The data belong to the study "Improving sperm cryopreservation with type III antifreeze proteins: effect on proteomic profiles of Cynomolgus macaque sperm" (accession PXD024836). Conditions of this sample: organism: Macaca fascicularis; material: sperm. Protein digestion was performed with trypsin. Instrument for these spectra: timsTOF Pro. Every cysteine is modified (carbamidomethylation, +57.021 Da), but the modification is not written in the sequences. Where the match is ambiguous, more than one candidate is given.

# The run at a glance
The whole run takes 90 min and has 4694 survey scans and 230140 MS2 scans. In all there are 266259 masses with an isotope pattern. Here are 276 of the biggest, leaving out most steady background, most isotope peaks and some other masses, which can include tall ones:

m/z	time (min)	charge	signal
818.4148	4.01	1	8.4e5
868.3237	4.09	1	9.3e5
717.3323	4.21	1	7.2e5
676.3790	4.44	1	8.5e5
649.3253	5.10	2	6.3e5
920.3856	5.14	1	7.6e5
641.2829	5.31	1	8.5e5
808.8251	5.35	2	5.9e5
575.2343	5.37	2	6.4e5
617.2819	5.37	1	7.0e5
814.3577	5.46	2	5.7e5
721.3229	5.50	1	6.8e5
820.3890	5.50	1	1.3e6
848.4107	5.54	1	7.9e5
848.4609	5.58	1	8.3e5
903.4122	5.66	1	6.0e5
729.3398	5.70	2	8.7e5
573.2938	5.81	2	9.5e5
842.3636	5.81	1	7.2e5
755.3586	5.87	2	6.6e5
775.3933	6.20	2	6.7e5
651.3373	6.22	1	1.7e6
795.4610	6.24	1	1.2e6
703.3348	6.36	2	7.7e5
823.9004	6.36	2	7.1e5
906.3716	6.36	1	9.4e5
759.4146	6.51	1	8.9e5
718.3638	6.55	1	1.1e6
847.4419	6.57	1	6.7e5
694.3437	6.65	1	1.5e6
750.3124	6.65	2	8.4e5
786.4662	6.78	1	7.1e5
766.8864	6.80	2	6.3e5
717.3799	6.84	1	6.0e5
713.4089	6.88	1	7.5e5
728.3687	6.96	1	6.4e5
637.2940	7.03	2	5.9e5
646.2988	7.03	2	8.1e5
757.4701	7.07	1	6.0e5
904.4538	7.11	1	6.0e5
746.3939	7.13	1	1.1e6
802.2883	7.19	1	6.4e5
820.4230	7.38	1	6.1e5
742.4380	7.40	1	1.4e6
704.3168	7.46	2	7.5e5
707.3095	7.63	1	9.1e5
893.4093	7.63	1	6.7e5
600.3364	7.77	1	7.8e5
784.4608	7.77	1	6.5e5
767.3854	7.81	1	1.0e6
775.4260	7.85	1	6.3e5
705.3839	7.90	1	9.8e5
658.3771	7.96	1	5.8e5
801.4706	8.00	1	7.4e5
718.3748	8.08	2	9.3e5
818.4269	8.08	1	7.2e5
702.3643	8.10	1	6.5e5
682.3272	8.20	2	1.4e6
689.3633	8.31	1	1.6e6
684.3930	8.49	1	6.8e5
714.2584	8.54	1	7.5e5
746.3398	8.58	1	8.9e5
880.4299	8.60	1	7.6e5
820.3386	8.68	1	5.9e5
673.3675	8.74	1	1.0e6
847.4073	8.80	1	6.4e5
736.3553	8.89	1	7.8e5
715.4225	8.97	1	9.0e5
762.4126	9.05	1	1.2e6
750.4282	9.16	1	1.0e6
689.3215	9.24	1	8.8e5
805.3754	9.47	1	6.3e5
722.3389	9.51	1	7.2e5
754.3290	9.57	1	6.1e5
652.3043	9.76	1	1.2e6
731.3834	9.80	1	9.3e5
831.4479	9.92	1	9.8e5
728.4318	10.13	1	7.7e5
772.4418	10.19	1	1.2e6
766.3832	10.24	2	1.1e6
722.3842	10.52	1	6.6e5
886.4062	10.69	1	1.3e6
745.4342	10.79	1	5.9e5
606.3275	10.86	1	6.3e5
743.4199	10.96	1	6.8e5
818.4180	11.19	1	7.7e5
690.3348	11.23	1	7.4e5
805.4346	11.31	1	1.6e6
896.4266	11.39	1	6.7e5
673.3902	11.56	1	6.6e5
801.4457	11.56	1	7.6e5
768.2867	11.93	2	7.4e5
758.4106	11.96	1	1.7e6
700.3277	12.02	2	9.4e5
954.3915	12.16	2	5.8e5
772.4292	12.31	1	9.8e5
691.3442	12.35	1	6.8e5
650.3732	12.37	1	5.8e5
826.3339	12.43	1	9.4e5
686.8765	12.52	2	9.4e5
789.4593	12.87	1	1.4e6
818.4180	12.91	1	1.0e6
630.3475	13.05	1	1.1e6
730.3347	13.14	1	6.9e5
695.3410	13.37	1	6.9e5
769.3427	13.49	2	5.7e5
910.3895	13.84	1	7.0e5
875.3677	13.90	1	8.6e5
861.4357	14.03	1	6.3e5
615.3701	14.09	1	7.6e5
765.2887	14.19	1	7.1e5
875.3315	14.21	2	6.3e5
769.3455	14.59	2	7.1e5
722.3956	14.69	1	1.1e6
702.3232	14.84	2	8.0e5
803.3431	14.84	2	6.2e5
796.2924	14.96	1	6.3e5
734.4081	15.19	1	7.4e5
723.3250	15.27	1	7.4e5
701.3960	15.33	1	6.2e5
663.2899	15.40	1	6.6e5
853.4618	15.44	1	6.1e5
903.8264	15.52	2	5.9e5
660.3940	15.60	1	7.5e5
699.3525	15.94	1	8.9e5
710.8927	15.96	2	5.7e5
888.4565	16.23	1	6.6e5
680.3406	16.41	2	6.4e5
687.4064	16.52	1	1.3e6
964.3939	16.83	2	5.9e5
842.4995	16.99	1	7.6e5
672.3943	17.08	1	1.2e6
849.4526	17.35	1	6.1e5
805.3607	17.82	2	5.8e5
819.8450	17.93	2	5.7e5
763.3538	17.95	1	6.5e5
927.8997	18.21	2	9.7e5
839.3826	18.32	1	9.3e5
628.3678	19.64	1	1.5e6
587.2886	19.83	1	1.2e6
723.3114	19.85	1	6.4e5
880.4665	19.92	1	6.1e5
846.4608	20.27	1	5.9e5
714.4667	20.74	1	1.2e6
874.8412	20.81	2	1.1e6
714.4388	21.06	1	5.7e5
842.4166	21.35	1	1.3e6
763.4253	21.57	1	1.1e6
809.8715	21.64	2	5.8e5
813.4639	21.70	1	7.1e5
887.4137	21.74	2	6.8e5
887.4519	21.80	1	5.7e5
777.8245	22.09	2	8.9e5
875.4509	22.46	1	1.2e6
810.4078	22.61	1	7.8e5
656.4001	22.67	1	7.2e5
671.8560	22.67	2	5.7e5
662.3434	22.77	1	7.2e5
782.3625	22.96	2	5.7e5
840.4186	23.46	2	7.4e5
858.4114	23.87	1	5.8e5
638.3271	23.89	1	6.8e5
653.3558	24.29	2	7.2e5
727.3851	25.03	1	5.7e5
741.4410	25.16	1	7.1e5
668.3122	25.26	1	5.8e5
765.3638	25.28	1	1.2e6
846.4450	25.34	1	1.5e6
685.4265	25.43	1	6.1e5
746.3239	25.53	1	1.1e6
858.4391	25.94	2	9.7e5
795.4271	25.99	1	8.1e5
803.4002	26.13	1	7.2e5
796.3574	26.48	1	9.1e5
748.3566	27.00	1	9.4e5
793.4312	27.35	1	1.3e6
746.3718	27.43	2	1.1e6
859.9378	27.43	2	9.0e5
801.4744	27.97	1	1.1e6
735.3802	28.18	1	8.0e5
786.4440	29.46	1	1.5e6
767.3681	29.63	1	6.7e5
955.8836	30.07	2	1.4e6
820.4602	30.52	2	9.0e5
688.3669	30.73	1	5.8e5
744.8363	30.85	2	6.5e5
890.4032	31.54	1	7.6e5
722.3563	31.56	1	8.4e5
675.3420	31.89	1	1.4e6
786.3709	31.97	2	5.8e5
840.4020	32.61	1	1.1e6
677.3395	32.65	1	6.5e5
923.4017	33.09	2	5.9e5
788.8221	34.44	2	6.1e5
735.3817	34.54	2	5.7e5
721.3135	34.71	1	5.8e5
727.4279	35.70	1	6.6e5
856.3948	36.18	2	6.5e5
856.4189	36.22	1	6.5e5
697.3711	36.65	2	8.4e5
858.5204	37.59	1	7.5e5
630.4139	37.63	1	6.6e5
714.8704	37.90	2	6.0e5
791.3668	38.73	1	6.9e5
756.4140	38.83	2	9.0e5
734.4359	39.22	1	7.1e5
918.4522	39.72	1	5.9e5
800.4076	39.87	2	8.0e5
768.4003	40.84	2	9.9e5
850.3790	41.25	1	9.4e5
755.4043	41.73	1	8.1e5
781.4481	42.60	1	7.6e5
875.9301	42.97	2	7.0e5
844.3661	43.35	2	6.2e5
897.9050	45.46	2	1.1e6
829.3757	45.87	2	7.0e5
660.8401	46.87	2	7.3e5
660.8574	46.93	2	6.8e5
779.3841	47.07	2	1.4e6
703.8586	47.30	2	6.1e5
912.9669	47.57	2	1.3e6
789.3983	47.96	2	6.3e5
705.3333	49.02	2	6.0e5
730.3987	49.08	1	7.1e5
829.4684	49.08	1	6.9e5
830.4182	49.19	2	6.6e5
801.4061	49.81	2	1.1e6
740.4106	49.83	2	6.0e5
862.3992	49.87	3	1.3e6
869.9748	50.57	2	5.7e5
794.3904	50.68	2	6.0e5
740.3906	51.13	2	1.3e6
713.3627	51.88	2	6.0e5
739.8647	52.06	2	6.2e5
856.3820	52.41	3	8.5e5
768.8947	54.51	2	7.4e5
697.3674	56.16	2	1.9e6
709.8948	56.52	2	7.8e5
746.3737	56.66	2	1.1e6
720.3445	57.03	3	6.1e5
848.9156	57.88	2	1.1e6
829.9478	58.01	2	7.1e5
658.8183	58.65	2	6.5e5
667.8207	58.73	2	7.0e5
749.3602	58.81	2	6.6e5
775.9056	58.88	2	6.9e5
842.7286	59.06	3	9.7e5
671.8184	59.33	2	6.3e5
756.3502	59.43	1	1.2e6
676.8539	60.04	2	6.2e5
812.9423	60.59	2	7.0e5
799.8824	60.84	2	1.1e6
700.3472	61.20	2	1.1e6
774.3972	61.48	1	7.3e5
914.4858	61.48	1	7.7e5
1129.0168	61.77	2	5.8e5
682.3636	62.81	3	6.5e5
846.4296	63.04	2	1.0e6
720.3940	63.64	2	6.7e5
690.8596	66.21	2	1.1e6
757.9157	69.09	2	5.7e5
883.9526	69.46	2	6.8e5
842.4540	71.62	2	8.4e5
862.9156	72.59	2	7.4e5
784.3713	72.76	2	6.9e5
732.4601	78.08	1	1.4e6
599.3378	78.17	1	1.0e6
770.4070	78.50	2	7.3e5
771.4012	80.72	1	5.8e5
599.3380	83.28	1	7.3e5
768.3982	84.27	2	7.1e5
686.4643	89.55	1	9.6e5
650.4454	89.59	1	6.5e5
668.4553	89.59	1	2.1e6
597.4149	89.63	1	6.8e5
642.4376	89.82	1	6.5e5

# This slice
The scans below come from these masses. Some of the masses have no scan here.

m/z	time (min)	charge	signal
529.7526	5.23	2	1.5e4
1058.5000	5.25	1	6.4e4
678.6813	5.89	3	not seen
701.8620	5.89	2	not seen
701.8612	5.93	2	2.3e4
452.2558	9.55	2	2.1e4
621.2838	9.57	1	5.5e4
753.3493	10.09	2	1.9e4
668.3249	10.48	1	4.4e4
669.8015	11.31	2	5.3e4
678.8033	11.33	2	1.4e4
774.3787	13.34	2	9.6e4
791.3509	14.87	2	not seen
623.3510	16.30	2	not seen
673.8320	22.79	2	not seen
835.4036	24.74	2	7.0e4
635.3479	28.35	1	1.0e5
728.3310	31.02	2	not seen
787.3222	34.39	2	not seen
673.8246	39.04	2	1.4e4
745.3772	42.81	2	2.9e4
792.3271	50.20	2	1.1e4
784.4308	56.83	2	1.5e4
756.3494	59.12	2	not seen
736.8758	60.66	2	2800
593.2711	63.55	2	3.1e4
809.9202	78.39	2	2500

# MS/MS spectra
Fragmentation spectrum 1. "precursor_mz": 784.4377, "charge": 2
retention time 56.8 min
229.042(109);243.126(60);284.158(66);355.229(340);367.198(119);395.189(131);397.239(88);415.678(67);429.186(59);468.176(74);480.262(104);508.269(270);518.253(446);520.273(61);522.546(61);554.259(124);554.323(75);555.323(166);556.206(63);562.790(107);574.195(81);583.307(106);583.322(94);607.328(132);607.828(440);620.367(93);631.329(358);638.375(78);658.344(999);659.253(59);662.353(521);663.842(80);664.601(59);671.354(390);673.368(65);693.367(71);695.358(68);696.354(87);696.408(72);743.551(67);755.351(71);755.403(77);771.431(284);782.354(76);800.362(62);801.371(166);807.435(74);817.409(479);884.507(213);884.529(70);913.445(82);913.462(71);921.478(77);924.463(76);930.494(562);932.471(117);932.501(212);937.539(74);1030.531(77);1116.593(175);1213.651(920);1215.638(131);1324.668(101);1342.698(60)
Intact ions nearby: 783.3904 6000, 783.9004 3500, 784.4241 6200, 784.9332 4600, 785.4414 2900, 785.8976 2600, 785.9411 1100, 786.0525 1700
Sequence: LLQPSVIWIGNAEK
Match confidence: firm
What each peak is: 518.253 [y5] | 631.329 [y6 +I] | 817.409 [y7 +W] | 930.494 [y8 +I] | 1116.593 [y10 +SV] | 1213.651 [y11 +P] | 607.328 [y11(2+)] | 671.354 [y12(2+) +Q] | 355.229 [b3 +LLQ] | 638.375 [b6 +PSV] | 937.539 [b8 +IW] | 913.462 [y8-NH3] | 1324.668 [y12-NH3] | 662.353 [y12-H2O(2+)] | 620.367 [b6-H2O] | 284.158 [int(PSV)] | 397.239 [int(PSVI)]

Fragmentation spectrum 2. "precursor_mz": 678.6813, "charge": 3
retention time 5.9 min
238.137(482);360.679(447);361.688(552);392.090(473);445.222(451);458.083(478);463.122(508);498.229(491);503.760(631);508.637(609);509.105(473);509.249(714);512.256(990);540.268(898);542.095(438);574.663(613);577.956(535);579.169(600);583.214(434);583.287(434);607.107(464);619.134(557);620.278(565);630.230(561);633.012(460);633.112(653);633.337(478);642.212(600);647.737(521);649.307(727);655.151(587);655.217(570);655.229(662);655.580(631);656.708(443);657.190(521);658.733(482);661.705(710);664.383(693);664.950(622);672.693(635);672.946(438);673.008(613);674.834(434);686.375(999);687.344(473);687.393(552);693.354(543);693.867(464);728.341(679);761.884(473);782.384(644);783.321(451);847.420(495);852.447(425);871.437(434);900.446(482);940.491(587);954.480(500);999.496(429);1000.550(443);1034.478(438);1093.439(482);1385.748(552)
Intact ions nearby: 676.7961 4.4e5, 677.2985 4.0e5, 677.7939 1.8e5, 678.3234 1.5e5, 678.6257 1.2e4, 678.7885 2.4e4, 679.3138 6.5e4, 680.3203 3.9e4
Sequence: HVFQHAVSQEGKPVTNQK
Match confidence: tentative
What each peak is: 686.375 [y6] | 512.256 [b4] | 649.307 [b5 +H] | 360.679 [b6(2+) +A] | 674.834 [b12(2+)] | 871.437 [b16-H2O(2+)] | 673.008 [p-NH3(3+)] | 540.268 [int(PVTNQ)]

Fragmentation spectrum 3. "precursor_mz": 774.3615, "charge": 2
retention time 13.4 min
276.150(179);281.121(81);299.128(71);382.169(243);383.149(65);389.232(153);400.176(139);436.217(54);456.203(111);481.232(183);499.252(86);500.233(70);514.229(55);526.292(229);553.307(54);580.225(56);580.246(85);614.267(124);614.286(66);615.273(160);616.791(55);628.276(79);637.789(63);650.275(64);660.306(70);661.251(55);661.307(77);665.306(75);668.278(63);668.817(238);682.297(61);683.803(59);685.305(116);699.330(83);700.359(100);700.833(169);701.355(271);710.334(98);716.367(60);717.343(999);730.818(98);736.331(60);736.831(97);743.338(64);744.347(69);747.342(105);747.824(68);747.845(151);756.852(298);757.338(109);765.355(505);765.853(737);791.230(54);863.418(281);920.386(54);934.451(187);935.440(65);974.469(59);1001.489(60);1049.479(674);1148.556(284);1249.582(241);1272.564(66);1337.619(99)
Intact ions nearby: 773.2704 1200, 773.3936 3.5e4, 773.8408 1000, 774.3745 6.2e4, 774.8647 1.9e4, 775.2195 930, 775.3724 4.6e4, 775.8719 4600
Sequence: NPSTVDAYSSHLKE
Match confidence: firm
What each peak is: 276.150 [y2 +KE] | 389.232 [y3 +L] | 526.292 [y4 +H] | 700.359 [y6 +SS] | 863.418 [y7 +Y] | 934.451 [y8 +A] | 1049.479 [y9 +D] | 1148.556 [y10 +V] | 1249.582 [y11 +T] | 668.817 [y12(2+) +S] | 717.343 [y13(2+) +P] | 299.128 [b3 +NPS] | 400.176 [b4 +T] | 499.252 [b5 +V] | 614.267 [b6 +D] | 685.305 [b7 +A] | 580.246 [b11(2+)] | 1272.564 [b12 +L] | 700.833 [b13(2+) +K] | 616.791 [y11-NH3(2+)] | 660.306 [y12-NH3(2+)] | 281.121 [b3-H2O] | 382.169 [b4-H2O] | 383.149 [b4-NH3] | 481.232 [b5-H2O] | 668.278 [b7-NH3] | 628.276 [b12-NH3(2+)] | 765.355 [p-H2O(2+)] | 765.853 [p-NH3(2+)] | 500.233 [int(PSTVD)]

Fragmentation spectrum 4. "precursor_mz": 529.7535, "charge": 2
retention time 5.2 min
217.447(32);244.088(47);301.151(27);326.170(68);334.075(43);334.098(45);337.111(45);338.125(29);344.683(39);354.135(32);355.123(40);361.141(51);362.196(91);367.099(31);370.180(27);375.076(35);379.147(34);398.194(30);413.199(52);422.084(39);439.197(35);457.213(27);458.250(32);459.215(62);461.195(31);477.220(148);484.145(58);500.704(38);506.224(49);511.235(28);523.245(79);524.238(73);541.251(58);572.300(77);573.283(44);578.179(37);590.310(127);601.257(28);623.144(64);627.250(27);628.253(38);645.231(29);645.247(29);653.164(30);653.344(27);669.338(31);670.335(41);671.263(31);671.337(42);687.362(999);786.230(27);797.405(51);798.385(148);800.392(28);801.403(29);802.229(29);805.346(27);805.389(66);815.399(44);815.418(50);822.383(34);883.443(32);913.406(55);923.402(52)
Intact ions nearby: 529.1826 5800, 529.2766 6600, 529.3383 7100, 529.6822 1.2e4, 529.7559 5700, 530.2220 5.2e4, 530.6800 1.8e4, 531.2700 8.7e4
Sequence: ENQPLDSQK
Match confidence: firm
What each peak is: 362.196 [y3 +SQK] | 477.220 [y4 +D] | 590.310 [y5 +L] | 687.362 [y6 +P] | 815.418 [y7 +Q] | 244.088 [b2 +EN] | 459.215 [y4-H2O] | 572.300 [y5-H2O] | 573.283 [y5-NH3] | 670.335 [y6-NH3] | 797.405 [y7-H2O] | 798.385 [y7-NH3] | 354.135 [b3-H2O] | 355.123 [b3-NH3] | 326.170 [int(PLD)] | 413.199 [int(PLDS)]

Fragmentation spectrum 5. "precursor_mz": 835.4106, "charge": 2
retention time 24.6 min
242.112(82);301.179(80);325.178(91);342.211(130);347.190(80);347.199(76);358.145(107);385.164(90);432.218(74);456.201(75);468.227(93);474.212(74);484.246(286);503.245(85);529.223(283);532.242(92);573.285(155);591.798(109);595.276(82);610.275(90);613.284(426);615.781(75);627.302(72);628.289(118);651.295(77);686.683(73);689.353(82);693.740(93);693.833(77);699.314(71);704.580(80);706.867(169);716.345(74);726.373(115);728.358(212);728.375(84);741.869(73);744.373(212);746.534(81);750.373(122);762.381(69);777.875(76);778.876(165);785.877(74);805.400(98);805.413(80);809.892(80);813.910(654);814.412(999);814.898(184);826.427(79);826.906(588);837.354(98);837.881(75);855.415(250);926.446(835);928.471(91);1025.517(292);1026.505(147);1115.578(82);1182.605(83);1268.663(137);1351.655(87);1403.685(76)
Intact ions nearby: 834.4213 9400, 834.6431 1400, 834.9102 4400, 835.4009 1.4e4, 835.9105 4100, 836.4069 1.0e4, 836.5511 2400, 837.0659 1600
Sequence: VDSTAK[Carbamyl]VAEIEHAEK
Match confidence: good
What each peak is: 347.190 [y3 +AEK] | 484.246 [y4 +H] | 613.284 [y5 +E] | 726.373 [y6 +I] | 855.415 [y7 +E] | 926.446 [y8 +A] | 1025.517 [y9 +V] | 728.375 [y13(2+)] | 785.877 [y14(2+) +D] | 474.212 [b5] | 744.373 [b7 +K[Carbamyl]V] | 762.381 [b14(2+)] | 595.276 [y5-H2O] | 1351.655 [y12-NH3] | 385.164 [b4-H2O] | 456.201 [b5-H2O] | 627.302 [b6-H2O] | 628.289 [b6-NH3] | 826.427 [p-H2O(2+)] | 826.906 [p-NH3(2+)] | 342.211 [int(AK[Carbamyl]V)]

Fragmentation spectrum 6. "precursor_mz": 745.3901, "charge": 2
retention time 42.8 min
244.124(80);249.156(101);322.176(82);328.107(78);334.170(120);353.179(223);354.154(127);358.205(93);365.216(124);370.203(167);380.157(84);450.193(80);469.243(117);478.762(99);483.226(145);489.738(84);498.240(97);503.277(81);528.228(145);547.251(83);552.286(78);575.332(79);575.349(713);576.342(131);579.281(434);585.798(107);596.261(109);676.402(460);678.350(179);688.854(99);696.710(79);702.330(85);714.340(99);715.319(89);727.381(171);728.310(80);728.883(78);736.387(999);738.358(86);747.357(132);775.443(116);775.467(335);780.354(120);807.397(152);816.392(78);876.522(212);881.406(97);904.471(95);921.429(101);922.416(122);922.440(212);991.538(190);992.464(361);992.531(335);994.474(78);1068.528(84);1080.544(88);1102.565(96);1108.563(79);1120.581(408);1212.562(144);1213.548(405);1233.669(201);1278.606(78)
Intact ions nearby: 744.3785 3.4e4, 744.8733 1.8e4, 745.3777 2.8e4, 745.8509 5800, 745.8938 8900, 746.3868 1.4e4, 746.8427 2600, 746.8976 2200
Sequence: QQLEDTVTPIFAK
Match confidence: firm
What each peak is: 365.216 [y3 +FAK] | 575.349 [y5 +PI] | 676.402 [y6 +T] | 775.467 [y7 +V] | 876.522 [y8 +T] | 991.538 [y9 +D] | 1120.581 [y10 +E] | 1233.669 [y11 +L] | 370.203 [b3 +QQL] | 715.319 [b6 +EDT] | 1102.565 [y10-H2O] | 552.286 [y10-NH3(2+)] | 353.179 [b3-NH3] | 596.261 [b5-H2O] | 994.474 [b9-H2O] | 736.387 [p-H2O(2+)]
Likely also present: YLGYANEVGEAFR (2+), giving 579.281 [y5] | 678.350 [y6] | 807.397 [y7] | 1212.562 [y11]

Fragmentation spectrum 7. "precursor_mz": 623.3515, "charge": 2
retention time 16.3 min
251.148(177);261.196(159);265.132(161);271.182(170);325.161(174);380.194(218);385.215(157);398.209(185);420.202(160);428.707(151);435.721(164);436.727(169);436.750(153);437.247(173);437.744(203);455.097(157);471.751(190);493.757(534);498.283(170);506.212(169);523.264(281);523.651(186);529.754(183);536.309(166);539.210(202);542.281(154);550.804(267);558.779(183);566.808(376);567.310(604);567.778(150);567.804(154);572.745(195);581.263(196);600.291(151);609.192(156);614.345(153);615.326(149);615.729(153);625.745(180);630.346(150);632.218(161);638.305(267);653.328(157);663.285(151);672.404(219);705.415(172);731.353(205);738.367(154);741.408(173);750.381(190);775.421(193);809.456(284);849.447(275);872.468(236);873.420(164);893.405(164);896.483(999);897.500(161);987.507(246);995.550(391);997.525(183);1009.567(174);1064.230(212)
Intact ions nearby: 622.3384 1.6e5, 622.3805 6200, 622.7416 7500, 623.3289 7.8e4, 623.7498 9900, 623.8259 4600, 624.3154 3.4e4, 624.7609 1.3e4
Sequence: IHVSHLNANIK
Match confidence: firm
What each peak is: 672.404 [y6] | 809.456 [y7 +H] | 896.483 [y8 +S] | 995.550 [y9 +V] | 498.283 [y9(2+)] | 566.808 [y10(2+) +H] | 251.148 [b2 +IH] | 437.247 [b4 +VS] | 872.468 [b8] | 493.757 [b9(2+) +N] | 542.281 [y5-NH3] | 614.345 [p-H2O(2+)]

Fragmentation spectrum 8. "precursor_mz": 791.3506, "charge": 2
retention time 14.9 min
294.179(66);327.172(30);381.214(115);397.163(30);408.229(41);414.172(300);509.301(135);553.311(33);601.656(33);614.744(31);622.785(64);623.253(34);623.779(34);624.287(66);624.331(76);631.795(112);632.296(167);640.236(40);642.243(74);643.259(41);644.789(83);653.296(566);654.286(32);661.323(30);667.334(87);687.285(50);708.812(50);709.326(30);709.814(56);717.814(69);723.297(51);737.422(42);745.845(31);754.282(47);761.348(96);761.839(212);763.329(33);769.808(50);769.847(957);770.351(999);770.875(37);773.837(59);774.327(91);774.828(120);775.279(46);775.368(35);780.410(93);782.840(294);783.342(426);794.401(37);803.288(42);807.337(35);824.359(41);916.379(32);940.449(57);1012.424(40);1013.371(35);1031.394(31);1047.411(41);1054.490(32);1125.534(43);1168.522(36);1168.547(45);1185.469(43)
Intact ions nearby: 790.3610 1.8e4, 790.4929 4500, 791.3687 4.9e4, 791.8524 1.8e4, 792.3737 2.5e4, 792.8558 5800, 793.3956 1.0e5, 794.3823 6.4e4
Sequence: FEHNNCLDK[Carbamyl]SFK
Match confidence: tentative
What each peak is: 294.179 [y2 +FK] | 381.214 [y3 +S] | 667.334 [y5 +DK[Carbamyl]] | 780.410 [y6 +L] | 940.449 [y7 +C] | 1054.490 [y8 +N] | 1168.547 [y9 +N] | 653.296 [y10(2+) +H] | 717.814 [y11(2+) +E] | 414.172 [b3 +FEH] | 644.789 [y10-NH3(2+)] | 708.812 [y11-H2O(2+)] | 1013.371 [b8-NH3] | 782.840 [p-NH3(2+)] | 783.342 [p-NH3(2+) isotope]

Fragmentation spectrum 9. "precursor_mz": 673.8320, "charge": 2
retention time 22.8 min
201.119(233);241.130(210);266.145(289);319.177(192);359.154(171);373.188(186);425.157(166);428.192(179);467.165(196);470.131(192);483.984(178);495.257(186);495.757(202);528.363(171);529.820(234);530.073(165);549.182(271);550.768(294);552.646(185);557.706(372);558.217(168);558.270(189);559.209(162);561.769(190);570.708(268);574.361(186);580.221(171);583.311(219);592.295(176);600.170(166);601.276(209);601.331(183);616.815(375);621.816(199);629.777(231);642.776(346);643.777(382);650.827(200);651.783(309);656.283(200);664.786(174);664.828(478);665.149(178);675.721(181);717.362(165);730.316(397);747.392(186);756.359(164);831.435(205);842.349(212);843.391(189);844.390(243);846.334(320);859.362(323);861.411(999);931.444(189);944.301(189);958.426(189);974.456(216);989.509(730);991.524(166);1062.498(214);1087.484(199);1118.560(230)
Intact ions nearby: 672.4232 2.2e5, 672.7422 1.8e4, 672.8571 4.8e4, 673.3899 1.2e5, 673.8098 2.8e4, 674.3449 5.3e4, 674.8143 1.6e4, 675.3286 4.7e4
Sequence: DLEKDDELELK
Match confidence: firm
What each peak is: 861.411 [y7] | 989.509 [y8 +K] | 495.257 [y8(2+)] | 1118.560 [y9 +E] | 601.276 [b5] | 958.426 [b8 +DEL] | 1087.484 [b9 +E] | 843.391 [y7-H2O] | 844.390 [y7-NH3] | 550.768 [y9-H2O(2+)] | 201.119 [a2] | 664.828 [p-H2O(2+)] | 359.154 [int(KDD)] | 495.757 [y8(2+) isotope]

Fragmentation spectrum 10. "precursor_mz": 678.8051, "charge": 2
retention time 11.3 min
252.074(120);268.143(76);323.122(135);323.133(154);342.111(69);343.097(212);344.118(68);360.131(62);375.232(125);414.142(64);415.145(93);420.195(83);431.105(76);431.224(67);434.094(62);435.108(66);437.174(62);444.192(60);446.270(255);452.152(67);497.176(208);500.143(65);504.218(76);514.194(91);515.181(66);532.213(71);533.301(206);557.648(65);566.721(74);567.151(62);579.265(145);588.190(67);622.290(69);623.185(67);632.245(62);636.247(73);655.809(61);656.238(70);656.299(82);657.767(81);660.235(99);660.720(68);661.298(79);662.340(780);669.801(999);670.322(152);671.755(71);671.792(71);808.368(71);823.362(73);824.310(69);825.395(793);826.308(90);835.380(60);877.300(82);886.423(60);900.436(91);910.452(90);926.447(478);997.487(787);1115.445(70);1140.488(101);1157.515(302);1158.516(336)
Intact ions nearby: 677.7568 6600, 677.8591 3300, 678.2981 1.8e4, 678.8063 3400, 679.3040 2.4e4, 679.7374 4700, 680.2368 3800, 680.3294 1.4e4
Sequence: QACATYESASLR
Match confidence: firm
What each peak is: 375.232 [y3 +SLR] | 446.270 [y4 +A] | 533.301 [y5 +S] | 662.340 [y6 +E] | 825.395 [y7 +Y] | 926.447 [y8 +T] | 997.487 [y9 +A] | 1157.515 [y10 +C] | 579.265 [y10(2+)] | 360.131 [b3 +QAC] | 532.213 [b5 +AT] | 824.310 [b7 +YE] | 808.368 [y7-NH3] | 1140.488 [y10-NH3] | 414.142 [b4-NH3] | 515.181 [b5-NH3] | 504.218 [a5] | 669.801 [p-H2O(2+)] | 1158.516 [y10 isotope]

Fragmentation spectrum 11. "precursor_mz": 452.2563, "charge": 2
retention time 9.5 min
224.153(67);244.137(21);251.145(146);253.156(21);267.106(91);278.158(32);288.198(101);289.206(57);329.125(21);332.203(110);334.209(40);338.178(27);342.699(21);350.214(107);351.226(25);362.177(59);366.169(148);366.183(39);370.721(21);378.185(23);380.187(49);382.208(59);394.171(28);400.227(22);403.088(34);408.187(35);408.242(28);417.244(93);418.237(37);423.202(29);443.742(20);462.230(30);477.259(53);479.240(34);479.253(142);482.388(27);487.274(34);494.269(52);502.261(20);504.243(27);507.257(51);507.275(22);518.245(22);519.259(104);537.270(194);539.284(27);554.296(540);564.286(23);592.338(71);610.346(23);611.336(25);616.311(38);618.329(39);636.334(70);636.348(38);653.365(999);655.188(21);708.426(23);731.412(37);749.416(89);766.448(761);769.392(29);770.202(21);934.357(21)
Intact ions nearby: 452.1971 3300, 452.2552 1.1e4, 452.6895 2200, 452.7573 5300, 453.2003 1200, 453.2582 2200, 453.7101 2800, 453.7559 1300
Sequence: HLVHELR
Match confidence: firm
What each peak is: 288.198 [y2 +LR] | 417.244 [y3 +E] | 554.296 [y4 +H] | 653.365 [y5 +V] | 766.448 [y6 +L] | 251.145 [b2 +HL] | 350.214 [b3 +V] | 487.274 [b4 +H] | 244.137 [b4(2+)] | 616.311 [b5 +E] | 537.270 [y4-NH3] | 636.334 [y5-NH3] | 749.416 [y6-NH3] | 332.203 [b3-H2O] | 443.742 [p-NH3(2+)] | 267.106 [int(HE)] | 362.177 [int(HEL-H2O)] | 366.169 [int(VHE)] | 380.187 [int(HEL)] | 479.253 [int(LVHE)]

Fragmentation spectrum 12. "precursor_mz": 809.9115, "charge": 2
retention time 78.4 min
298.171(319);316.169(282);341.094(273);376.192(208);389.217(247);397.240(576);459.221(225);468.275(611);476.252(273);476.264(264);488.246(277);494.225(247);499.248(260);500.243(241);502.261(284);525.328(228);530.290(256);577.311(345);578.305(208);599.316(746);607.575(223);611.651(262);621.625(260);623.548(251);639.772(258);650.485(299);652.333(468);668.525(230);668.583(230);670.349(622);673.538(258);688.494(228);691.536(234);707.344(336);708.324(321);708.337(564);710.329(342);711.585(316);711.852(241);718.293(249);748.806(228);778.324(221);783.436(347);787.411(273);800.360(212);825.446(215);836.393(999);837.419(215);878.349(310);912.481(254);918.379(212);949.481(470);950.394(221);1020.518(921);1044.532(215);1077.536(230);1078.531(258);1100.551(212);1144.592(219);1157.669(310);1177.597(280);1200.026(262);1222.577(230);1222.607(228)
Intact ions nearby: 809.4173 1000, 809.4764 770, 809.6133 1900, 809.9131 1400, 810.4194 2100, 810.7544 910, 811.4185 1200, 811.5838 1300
Sequence: PSLVAMALQMTPGFR
Match confidence: firm
What each peak is: 476.264 [y4] | 577.311 [y5 +T] | 708.337 [y6 +M] | 836.393 [y7 +Q] | 949.481 [y8 +L] | 1020.518 [y9 +A] | 1222.607 [y11 +AM] | 298.171 [b3 +PSL] | 397.240 [b4 +V] | 468.275 [b5 +A] | 599.316 [b6 +M] | 670.349 [b7 +A] | 783.436 [b8 +L] | 459.221 [y4-NH3] | 652.333 [y12-H2O(2+)]

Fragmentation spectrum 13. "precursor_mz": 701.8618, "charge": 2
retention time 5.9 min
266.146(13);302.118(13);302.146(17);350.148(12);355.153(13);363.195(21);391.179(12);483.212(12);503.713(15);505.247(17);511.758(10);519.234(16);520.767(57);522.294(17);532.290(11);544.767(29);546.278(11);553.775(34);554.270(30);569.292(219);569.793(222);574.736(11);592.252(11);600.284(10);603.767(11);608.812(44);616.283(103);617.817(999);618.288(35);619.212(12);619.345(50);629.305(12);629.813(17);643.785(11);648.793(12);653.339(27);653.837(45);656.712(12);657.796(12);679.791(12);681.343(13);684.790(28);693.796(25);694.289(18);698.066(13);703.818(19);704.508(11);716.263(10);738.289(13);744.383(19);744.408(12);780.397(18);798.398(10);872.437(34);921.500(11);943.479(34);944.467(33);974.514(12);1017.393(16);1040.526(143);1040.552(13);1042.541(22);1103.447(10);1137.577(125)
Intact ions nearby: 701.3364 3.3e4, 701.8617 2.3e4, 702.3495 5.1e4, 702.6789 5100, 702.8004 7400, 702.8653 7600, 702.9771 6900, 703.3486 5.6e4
Sequence: PAPPPAGAKPQEDK
Match confidence: firm
What each peak is: 391.179 [y3 +EDK] | 519.234 [y4 +Q] | 616.283 [y5 +P] | 744.383 [y6 +K] | 872.437 [y8 +GA] | 943.479 [y9 +A] | 1040.526 [y10 +P] | 520.767 [y10(2+)] | 1137.577 [y11 +P] | 569.292 [y11(2+)] | 617.817 [y12(2+) +P] | 653.339 [y13(2+) +A] | 266.146 [b3 +PAP] | 363.195 [b4 +P] | 798.398 [y7-NH3] | 511.758 [y10-H2O(2+)] | 608.812 [y12-H2O(2+)] | 522.294 [int(PPAGAK)] | 569.793 [y11(2+) isotope]

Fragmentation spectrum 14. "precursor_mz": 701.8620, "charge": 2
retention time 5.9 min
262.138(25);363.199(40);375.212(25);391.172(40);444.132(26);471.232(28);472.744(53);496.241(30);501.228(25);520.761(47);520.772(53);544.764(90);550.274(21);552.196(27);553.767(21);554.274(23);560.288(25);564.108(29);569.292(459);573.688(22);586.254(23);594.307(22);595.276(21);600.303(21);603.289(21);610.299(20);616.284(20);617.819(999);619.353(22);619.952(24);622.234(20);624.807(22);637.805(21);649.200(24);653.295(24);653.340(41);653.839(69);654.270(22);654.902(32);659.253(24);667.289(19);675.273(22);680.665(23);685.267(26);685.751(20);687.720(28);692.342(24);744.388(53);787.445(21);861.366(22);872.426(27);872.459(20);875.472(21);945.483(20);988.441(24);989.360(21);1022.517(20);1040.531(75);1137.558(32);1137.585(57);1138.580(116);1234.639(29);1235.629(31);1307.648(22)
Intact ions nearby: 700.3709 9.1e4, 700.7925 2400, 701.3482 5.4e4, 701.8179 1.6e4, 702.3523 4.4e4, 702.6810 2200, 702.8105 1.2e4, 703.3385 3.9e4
The same precursor as scan 13 and at about the same time. Shared peaks include scan 13's y5, y6, y10, y10(2+), y11, y11(2+), y12(2+) and y13(2+).
Sequence: PAPPPAGAKPQEDK
Match confidence: firm
What each peak is: 262.138 [y2 +DK] | 616.284 [y5 +PQE] | 744.388 [y6 +K] | 872.459 [y8 +GA] | 1040.531 [y10 +PA] | 520.772 [y10(2+)] | 1137.585 [y11 +P] | 569.292 [y11(2+)] | 1234.639 [y12 +P] | 617.819 [y12(2+)] | 653.340 [y13(2+) +A] | 363.199 [b4] | 787.445 [b9] | 501.228 [y4-H2O] | 1022.517 [y10-H2O] | 560.288 [y11-H2O(2+)]

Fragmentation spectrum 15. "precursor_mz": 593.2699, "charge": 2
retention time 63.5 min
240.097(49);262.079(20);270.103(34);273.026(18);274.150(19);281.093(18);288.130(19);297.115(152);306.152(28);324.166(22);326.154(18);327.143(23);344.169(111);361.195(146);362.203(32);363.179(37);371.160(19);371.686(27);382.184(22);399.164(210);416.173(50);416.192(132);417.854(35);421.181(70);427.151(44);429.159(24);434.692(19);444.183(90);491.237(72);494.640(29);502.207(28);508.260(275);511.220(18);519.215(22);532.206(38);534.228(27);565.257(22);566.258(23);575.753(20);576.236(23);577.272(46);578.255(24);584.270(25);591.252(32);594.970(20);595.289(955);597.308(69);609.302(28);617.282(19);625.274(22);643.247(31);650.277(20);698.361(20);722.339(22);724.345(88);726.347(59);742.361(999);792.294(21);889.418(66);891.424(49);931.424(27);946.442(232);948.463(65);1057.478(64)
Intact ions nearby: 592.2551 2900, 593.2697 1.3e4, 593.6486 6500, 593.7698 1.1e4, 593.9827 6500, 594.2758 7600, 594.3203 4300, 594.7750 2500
Sequence: [Glu->pyro-Glu]-EQGFFSFWR
Match confidence: fair
What each peak is: 361.195 [y2 +WR] | 508.260 [y3 +F] | 595.289 [y4 +S] | 742.361 [y5 +F] | 371.686 [y5(2+)] | 889.418 [y6 +F] | 946.442 [y7 +G] | 240.097 [b2 +[Glu->pyro-Glu]-EQ] | 297.115 [b3 +G] | 444.183 [b4 +F] | 591.252 [b5 +F] | 344.169 [y2-NH3] | 491.237 [y3-NH3] | 577.272 [y4-H2O] | 578.255 [y4-NH3] | 724.345 [y5-H2O] | 1057.478 [y8-NH3] | 427.151 [b4-NH3] | 416.192 [a4] | 584.270 [p-H2O(2+)] | 421.181 [int(SFW)]

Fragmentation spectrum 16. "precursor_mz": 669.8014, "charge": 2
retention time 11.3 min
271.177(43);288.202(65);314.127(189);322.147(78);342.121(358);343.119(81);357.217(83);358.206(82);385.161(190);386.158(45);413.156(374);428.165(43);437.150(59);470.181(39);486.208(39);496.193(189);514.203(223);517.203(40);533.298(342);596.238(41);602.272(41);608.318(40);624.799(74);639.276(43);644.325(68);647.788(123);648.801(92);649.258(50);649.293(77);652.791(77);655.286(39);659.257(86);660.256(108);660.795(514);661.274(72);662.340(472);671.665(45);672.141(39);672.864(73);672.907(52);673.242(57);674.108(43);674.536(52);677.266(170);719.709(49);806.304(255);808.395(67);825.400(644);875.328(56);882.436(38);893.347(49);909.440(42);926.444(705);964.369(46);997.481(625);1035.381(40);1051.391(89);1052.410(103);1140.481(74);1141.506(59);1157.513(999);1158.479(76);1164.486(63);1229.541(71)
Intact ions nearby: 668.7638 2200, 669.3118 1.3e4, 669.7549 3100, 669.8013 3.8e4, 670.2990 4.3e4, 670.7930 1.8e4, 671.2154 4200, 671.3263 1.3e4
Sequence: unassigned

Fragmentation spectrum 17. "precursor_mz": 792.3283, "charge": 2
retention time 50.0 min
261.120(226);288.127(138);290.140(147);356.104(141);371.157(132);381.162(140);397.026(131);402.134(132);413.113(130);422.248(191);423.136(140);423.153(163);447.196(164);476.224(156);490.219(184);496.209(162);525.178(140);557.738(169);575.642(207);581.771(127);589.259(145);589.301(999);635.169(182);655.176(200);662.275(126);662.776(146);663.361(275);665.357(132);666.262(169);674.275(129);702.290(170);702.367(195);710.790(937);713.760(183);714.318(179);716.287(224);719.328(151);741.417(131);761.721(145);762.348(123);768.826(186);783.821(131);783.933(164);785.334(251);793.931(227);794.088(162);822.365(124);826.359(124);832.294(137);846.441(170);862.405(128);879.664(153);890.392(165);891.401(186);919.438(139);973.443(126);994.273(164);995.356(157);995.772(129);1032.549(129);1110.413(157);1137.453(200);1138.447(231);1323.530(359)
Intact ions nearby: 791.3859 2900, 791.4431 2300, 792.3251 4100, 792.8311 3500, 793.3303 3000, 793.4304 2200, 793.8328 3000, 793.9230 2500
Sequence: YPWSCEGDIWDR
Match confidence: firm
What each peak is: 290.140 [y2 +DR] | 476.224 [y3 +W] | 589.301 [y4 +I] | 890.392 [y7 +EGD] | 1137.453 [y9 +SC] | 1323.530 [y10 +W] | 662.275 [y10(2+)] | 710.790 [y11(2+) +P] | 261.120 [b2 +YP] | 447.196 [b3 +W] | 995.356 [b8] | 702.290 [y11-NH3(2+)] | 783.821 [p-NH3(2+)] | 662.776 [y10(2+) isotope] | 891.401 [y7 isotope] | 1138.447 [y9 isotope]

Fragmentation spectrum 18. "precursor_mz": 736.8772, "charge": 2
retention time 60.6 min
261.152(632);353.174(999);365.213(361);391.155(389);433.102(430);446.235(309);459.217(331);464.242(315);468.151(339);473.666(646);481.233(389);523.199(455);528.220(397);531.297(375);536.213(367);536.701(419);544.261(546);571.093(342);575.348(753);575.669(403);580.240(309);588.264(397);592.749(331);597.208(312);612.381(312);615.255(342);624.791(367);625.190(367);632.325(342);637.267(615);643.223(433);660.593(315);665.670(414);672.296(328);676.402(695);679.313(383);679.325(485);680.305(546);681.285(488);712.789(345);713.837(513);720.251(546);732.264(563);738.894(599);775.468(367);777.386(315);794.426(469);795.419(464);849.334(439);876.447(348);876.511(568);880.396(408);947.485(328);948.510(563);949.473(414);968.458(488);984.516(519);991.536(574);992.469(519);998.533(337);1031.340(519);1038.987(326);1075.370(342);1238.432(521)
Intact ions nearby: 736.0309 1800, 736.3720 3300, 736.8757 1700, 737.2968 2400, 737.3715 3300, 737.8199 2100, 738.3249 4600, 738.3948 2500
Compared with scan 6, the neutral mass is about 17.03 Da lighter. Recurring here: that scan's y3, y5, y6, y7, y8 and y9. Shifted by that mass: scan 6's b3 to 353.174.
Sequence: [Gln->pyro-Glu]-QQLEDTVTPIFAK
Match confidence: good
What each peak is: 365.213 [y3 +FAK] | 575.348 [y5 +PI] | 676.402 [y6 +T] | 775.468 [y7 +V] | 876.511 [y8 +T] | 991.536 [y9 +D] | 353.174 [b3 +[Gln->pyro-Glu]-QQL] | 880.396 [b8-H2O]

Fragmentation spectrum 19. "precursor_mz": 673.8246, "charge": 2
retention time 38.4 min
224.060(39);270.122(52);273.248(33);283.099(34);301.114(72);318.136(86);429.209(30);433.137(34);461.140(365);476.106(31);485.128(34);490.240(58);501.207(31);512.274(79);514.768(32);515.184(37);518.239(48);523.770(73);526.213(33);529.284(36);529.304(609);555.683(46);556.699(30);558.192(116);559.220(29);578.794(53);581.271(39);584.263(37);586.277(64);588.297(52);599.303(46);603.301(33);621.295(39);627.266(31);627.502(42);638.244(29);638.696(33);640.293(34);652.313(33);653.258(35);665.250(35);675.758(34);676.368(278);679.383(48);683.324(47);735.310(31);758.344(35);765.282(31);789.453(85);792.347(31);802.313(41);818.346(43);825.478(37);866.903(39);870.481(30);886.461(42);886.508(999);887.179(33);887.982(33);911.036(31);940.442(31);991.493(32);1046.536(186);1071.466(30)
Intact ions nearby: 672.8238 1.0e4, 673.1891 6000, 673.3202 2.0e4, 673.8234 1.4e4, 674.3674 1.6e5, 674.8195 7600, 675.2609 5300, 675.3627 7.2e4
Sequence: DGQCPLFPVTGR
Match confidence: good
What each peak is: 529.304 [y5] | 676.368 [y6 +F] | 789.453 [y7 +L] | 886.508 [y8 +P] | 1046.536 [y9 +C] | 523.770 [y9(2+)] | 301.114 [b3 +DGQ] | 461.140 [b4 +C] | 558.192 [b5 +P] | 818.346 [b7 +LF] | 512.274 [y5-NH3] | 514.768 [y9-H2O(2+)] | 578.794 [y10-H2O(2+)] | 283.099 [b3-H2O] | 653.258 [b6-H2O] | 518.239 [int(CPLF)]

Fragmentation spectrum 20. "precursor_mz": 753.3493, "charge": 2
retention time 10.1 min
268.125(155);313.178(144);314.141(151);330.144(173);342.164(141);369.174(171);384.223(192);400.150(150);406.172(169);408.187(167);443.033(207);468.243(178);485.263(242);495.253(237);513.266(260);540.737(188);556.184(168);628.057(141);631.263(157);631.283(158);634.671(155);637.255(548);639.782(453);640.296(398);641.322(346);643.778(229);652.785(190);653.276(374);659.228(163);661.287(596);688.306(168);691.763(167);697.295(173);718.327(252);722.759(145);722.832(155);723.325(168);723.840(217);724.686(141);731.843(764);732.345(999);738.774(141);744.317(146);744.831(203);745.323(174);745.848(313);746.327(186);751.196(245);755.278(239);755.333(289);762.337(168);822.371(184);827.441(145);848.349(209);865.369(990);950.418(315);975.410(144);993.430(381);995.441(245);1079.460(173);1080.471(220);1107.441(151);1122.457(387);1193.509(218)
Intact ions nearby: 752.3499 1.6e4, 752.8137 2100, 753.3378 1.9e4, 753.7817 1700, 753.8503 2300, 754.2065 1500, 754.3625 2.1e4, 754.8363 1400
Sequence: ALQAEQGK[Carbamyl]SDMER
Match confidence: good
What each peak is: 637.255 [y5] | 865.369 [y7 +GK[Carbamyl]] | 993.430 [y8 +Q] | 1122.457 [y9 +E] | 1193.509 [y10 +A] | 661.287 [y11(2+) +Q] | 313.178 [b3 +ALQ] | 384.223 [b4 +A] | 513.266 [b5 +E] | 641.322 [b6 +Q] | 848.349 [y7-NH3] | 975.410 [y8-H2O] | 652.785 [y11-NH3(2+)] | 495.253 [b5-H2O] | 485.263 [a5] | 744.831 [p-NH3(2+)]

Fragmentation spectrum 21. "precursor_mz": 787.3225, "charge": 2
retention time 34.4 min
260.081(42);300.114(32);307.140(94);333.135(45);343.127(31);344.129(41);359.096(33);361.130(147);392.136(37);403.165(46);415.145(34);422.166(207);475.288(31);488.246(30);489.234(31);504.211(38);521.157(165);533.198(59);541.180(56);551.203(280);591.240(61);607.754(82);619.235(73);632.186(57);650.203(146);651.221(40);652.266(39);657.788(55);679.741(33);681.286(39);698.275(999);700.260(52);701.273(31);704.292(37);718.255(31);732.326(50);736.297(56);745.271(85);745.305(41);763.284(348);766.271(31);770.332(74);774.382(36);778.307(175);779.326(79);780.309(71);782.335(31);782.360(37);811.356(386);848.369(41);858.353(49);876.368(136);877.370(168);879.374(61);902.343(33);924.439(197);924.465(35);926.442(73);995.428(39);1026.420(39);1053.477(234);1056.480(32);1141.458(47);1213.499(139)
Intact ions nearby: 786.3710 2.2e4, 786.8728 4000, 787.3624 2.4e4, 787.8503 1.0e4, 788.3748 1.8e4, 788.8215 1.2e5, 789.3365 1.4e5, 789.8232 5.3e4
Sequence: GSDTCELIFEDCK
Match confidence: firm
What each peak is: 307.140 [y2 +CK] | 422.166 [y3 +D] | 551.203 [y4 +E] | 698.275 [y5 +F] | 811.356 [y6 +I] | 924.439 [y7 +L] | 1053.477 [y8 +E] | 1213.499 [y9 +C] | 657.788 [y10(2+) +T] | 260.081 [b3 +GSD] | 361.130 [b4 +T] | 521.157 [b5 +C] | 650.203 [b6 +E] | 763.284 [b7 +L] | 876.368 [b8 +I] | 533.198 [y4-H2O] | 343.127 [b4-H2O] | 632.186 [b6-H2O] | 745.271 [b7-H2O] | 858.353 [b8-H2O] | 333.135 [a4] | 848.369 [a8] | 778.307 [p-H2O(2+)]

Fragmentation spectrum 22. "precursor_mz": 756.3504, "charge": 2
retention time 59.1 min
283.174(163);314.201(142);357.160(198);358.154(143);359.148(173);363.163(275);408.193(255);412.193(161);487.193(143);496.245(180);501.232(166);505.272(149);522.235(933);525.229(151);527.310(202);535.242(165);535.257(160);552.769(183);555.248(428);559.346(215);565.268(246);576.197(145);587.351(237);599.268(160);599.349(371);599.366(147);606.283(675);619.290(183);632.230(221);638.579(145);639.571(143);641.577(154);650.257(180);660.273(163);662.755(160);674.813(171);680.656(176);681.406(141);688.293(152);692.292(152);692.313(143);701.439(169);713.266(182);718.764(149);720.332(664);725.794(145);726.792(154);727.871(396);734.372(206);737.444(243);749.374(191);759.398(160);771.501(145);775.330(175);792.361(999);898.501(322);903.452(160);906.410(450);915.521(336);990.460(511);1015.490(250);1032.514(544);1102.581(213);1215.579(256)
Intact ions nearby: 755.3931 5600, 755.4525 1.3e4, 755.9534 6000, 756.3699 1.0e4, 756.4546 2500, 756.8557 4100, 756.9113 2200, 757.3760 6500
Sequence: DKYQAWPTPQMF
Match confidence: fair
What each peak is: 522.235 [y4] | 720.332 [y6 +PT] | 906.410 [y7 +W] | 535.242 [b4] | 606.283 [b5 +A] | 792.361 [b6 +W] | 990.460 [b8 +PT] | 1215.579 [b10 +PQ] | 775.330 [b6-NH3] | 535.257 [b9-H2O(2+)] | 363.163 [int(YQA)]

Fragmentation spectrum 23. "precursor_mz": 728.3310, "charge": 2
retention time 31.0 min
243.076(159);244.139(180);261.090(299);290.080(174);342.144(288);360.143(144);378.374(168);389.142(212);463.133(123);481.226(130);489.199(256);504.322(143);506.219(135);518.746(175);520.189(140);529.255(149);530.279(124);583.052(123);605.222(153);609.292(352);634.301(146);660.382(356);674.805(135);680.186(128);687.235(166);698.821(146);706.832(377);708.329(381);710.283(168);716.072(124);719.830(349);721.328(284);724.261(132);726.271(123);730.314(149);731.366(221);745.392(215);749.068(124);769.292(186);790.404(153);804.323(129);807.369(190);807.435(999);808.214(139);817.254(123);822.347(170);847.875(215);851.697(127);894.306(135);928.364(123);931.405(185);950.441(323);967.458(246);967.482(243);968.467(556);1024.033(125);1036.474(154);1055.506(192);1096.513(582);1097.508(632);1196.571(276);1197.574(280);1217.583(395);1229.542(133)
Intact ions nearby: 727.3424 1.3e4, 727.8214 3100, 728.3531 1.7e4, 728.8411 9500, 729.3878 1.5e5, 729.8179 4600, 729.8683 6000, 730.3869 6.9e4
Sequence: EMVECFNK[Carbamyl]ISR
Match confidence: good
What each peak is: 660.382 [y5] | 807.435 [y6 +F] | 967.482 [y7 +C] | 1096.513 [y8 +E] | 261.090 [b2 +EM] | 489.199 [b4 +VE] | 244.139 [y2-H2O] | 950.441 [y7-NH3] | 243.076 [b2-H2O] | 342.144 [b3-H2O] | 719.830 [p-NH3(2+)] | 520.189 [int(MVEC)] | 1097.508 [y8 isotope]

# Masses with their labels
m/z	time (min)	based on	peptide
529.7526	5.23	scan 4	ENQPLDSQK
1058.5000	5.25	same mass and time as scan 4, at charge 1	ENQPLDSQK
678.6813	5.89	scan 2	HVFQHAVSQEGKPVTNQK (uncertain)
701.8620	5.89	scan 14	PAPPPAGAKPQEDK
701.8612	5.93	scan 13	PAPPPAGAKPQEDK
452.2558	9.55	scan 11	HLVHELR
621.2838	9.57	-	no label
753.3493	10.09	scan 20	ALQAEQGK[Carbamyl]SDMER
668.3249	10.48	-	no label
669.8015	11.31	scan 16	no label
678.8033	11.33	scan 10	QACATYESASLR
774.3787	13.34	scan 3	NPSTVDAYSSHLKE
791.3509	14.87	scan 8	FEHNNCLDK[Carbamyl]SFK (only a guess)
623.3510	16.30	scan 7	IHVSHLNANIK
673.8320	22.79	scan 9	DLEKDDELELK
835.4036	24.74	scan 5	VDSTAK[Carbamyl]VAEIEHAEK
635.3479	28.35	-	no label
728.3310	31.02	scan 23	EMVECFNK[Carbamyl]ISR
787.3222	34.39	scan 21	GSDTCELIFEDCK
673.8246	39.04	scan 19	DGQCPLFPVTGR
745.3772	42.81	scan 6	QQLEDTVTPIFAK
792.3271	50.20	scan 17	YPWSCEGDIWDR
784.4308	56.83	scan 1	LLQPSVIWIGNAEK
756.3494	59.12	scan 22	DKYQAWPTPQMF (uncertain)
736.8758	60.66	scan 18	[Gln->pyro-Glu]-QQLEDTVTPIFAK
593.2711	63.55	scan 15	[Glu->pyro-Glu]-EQGFFSFWR (uncertain)
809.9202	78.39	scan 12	PSLVAMALQMTPGFR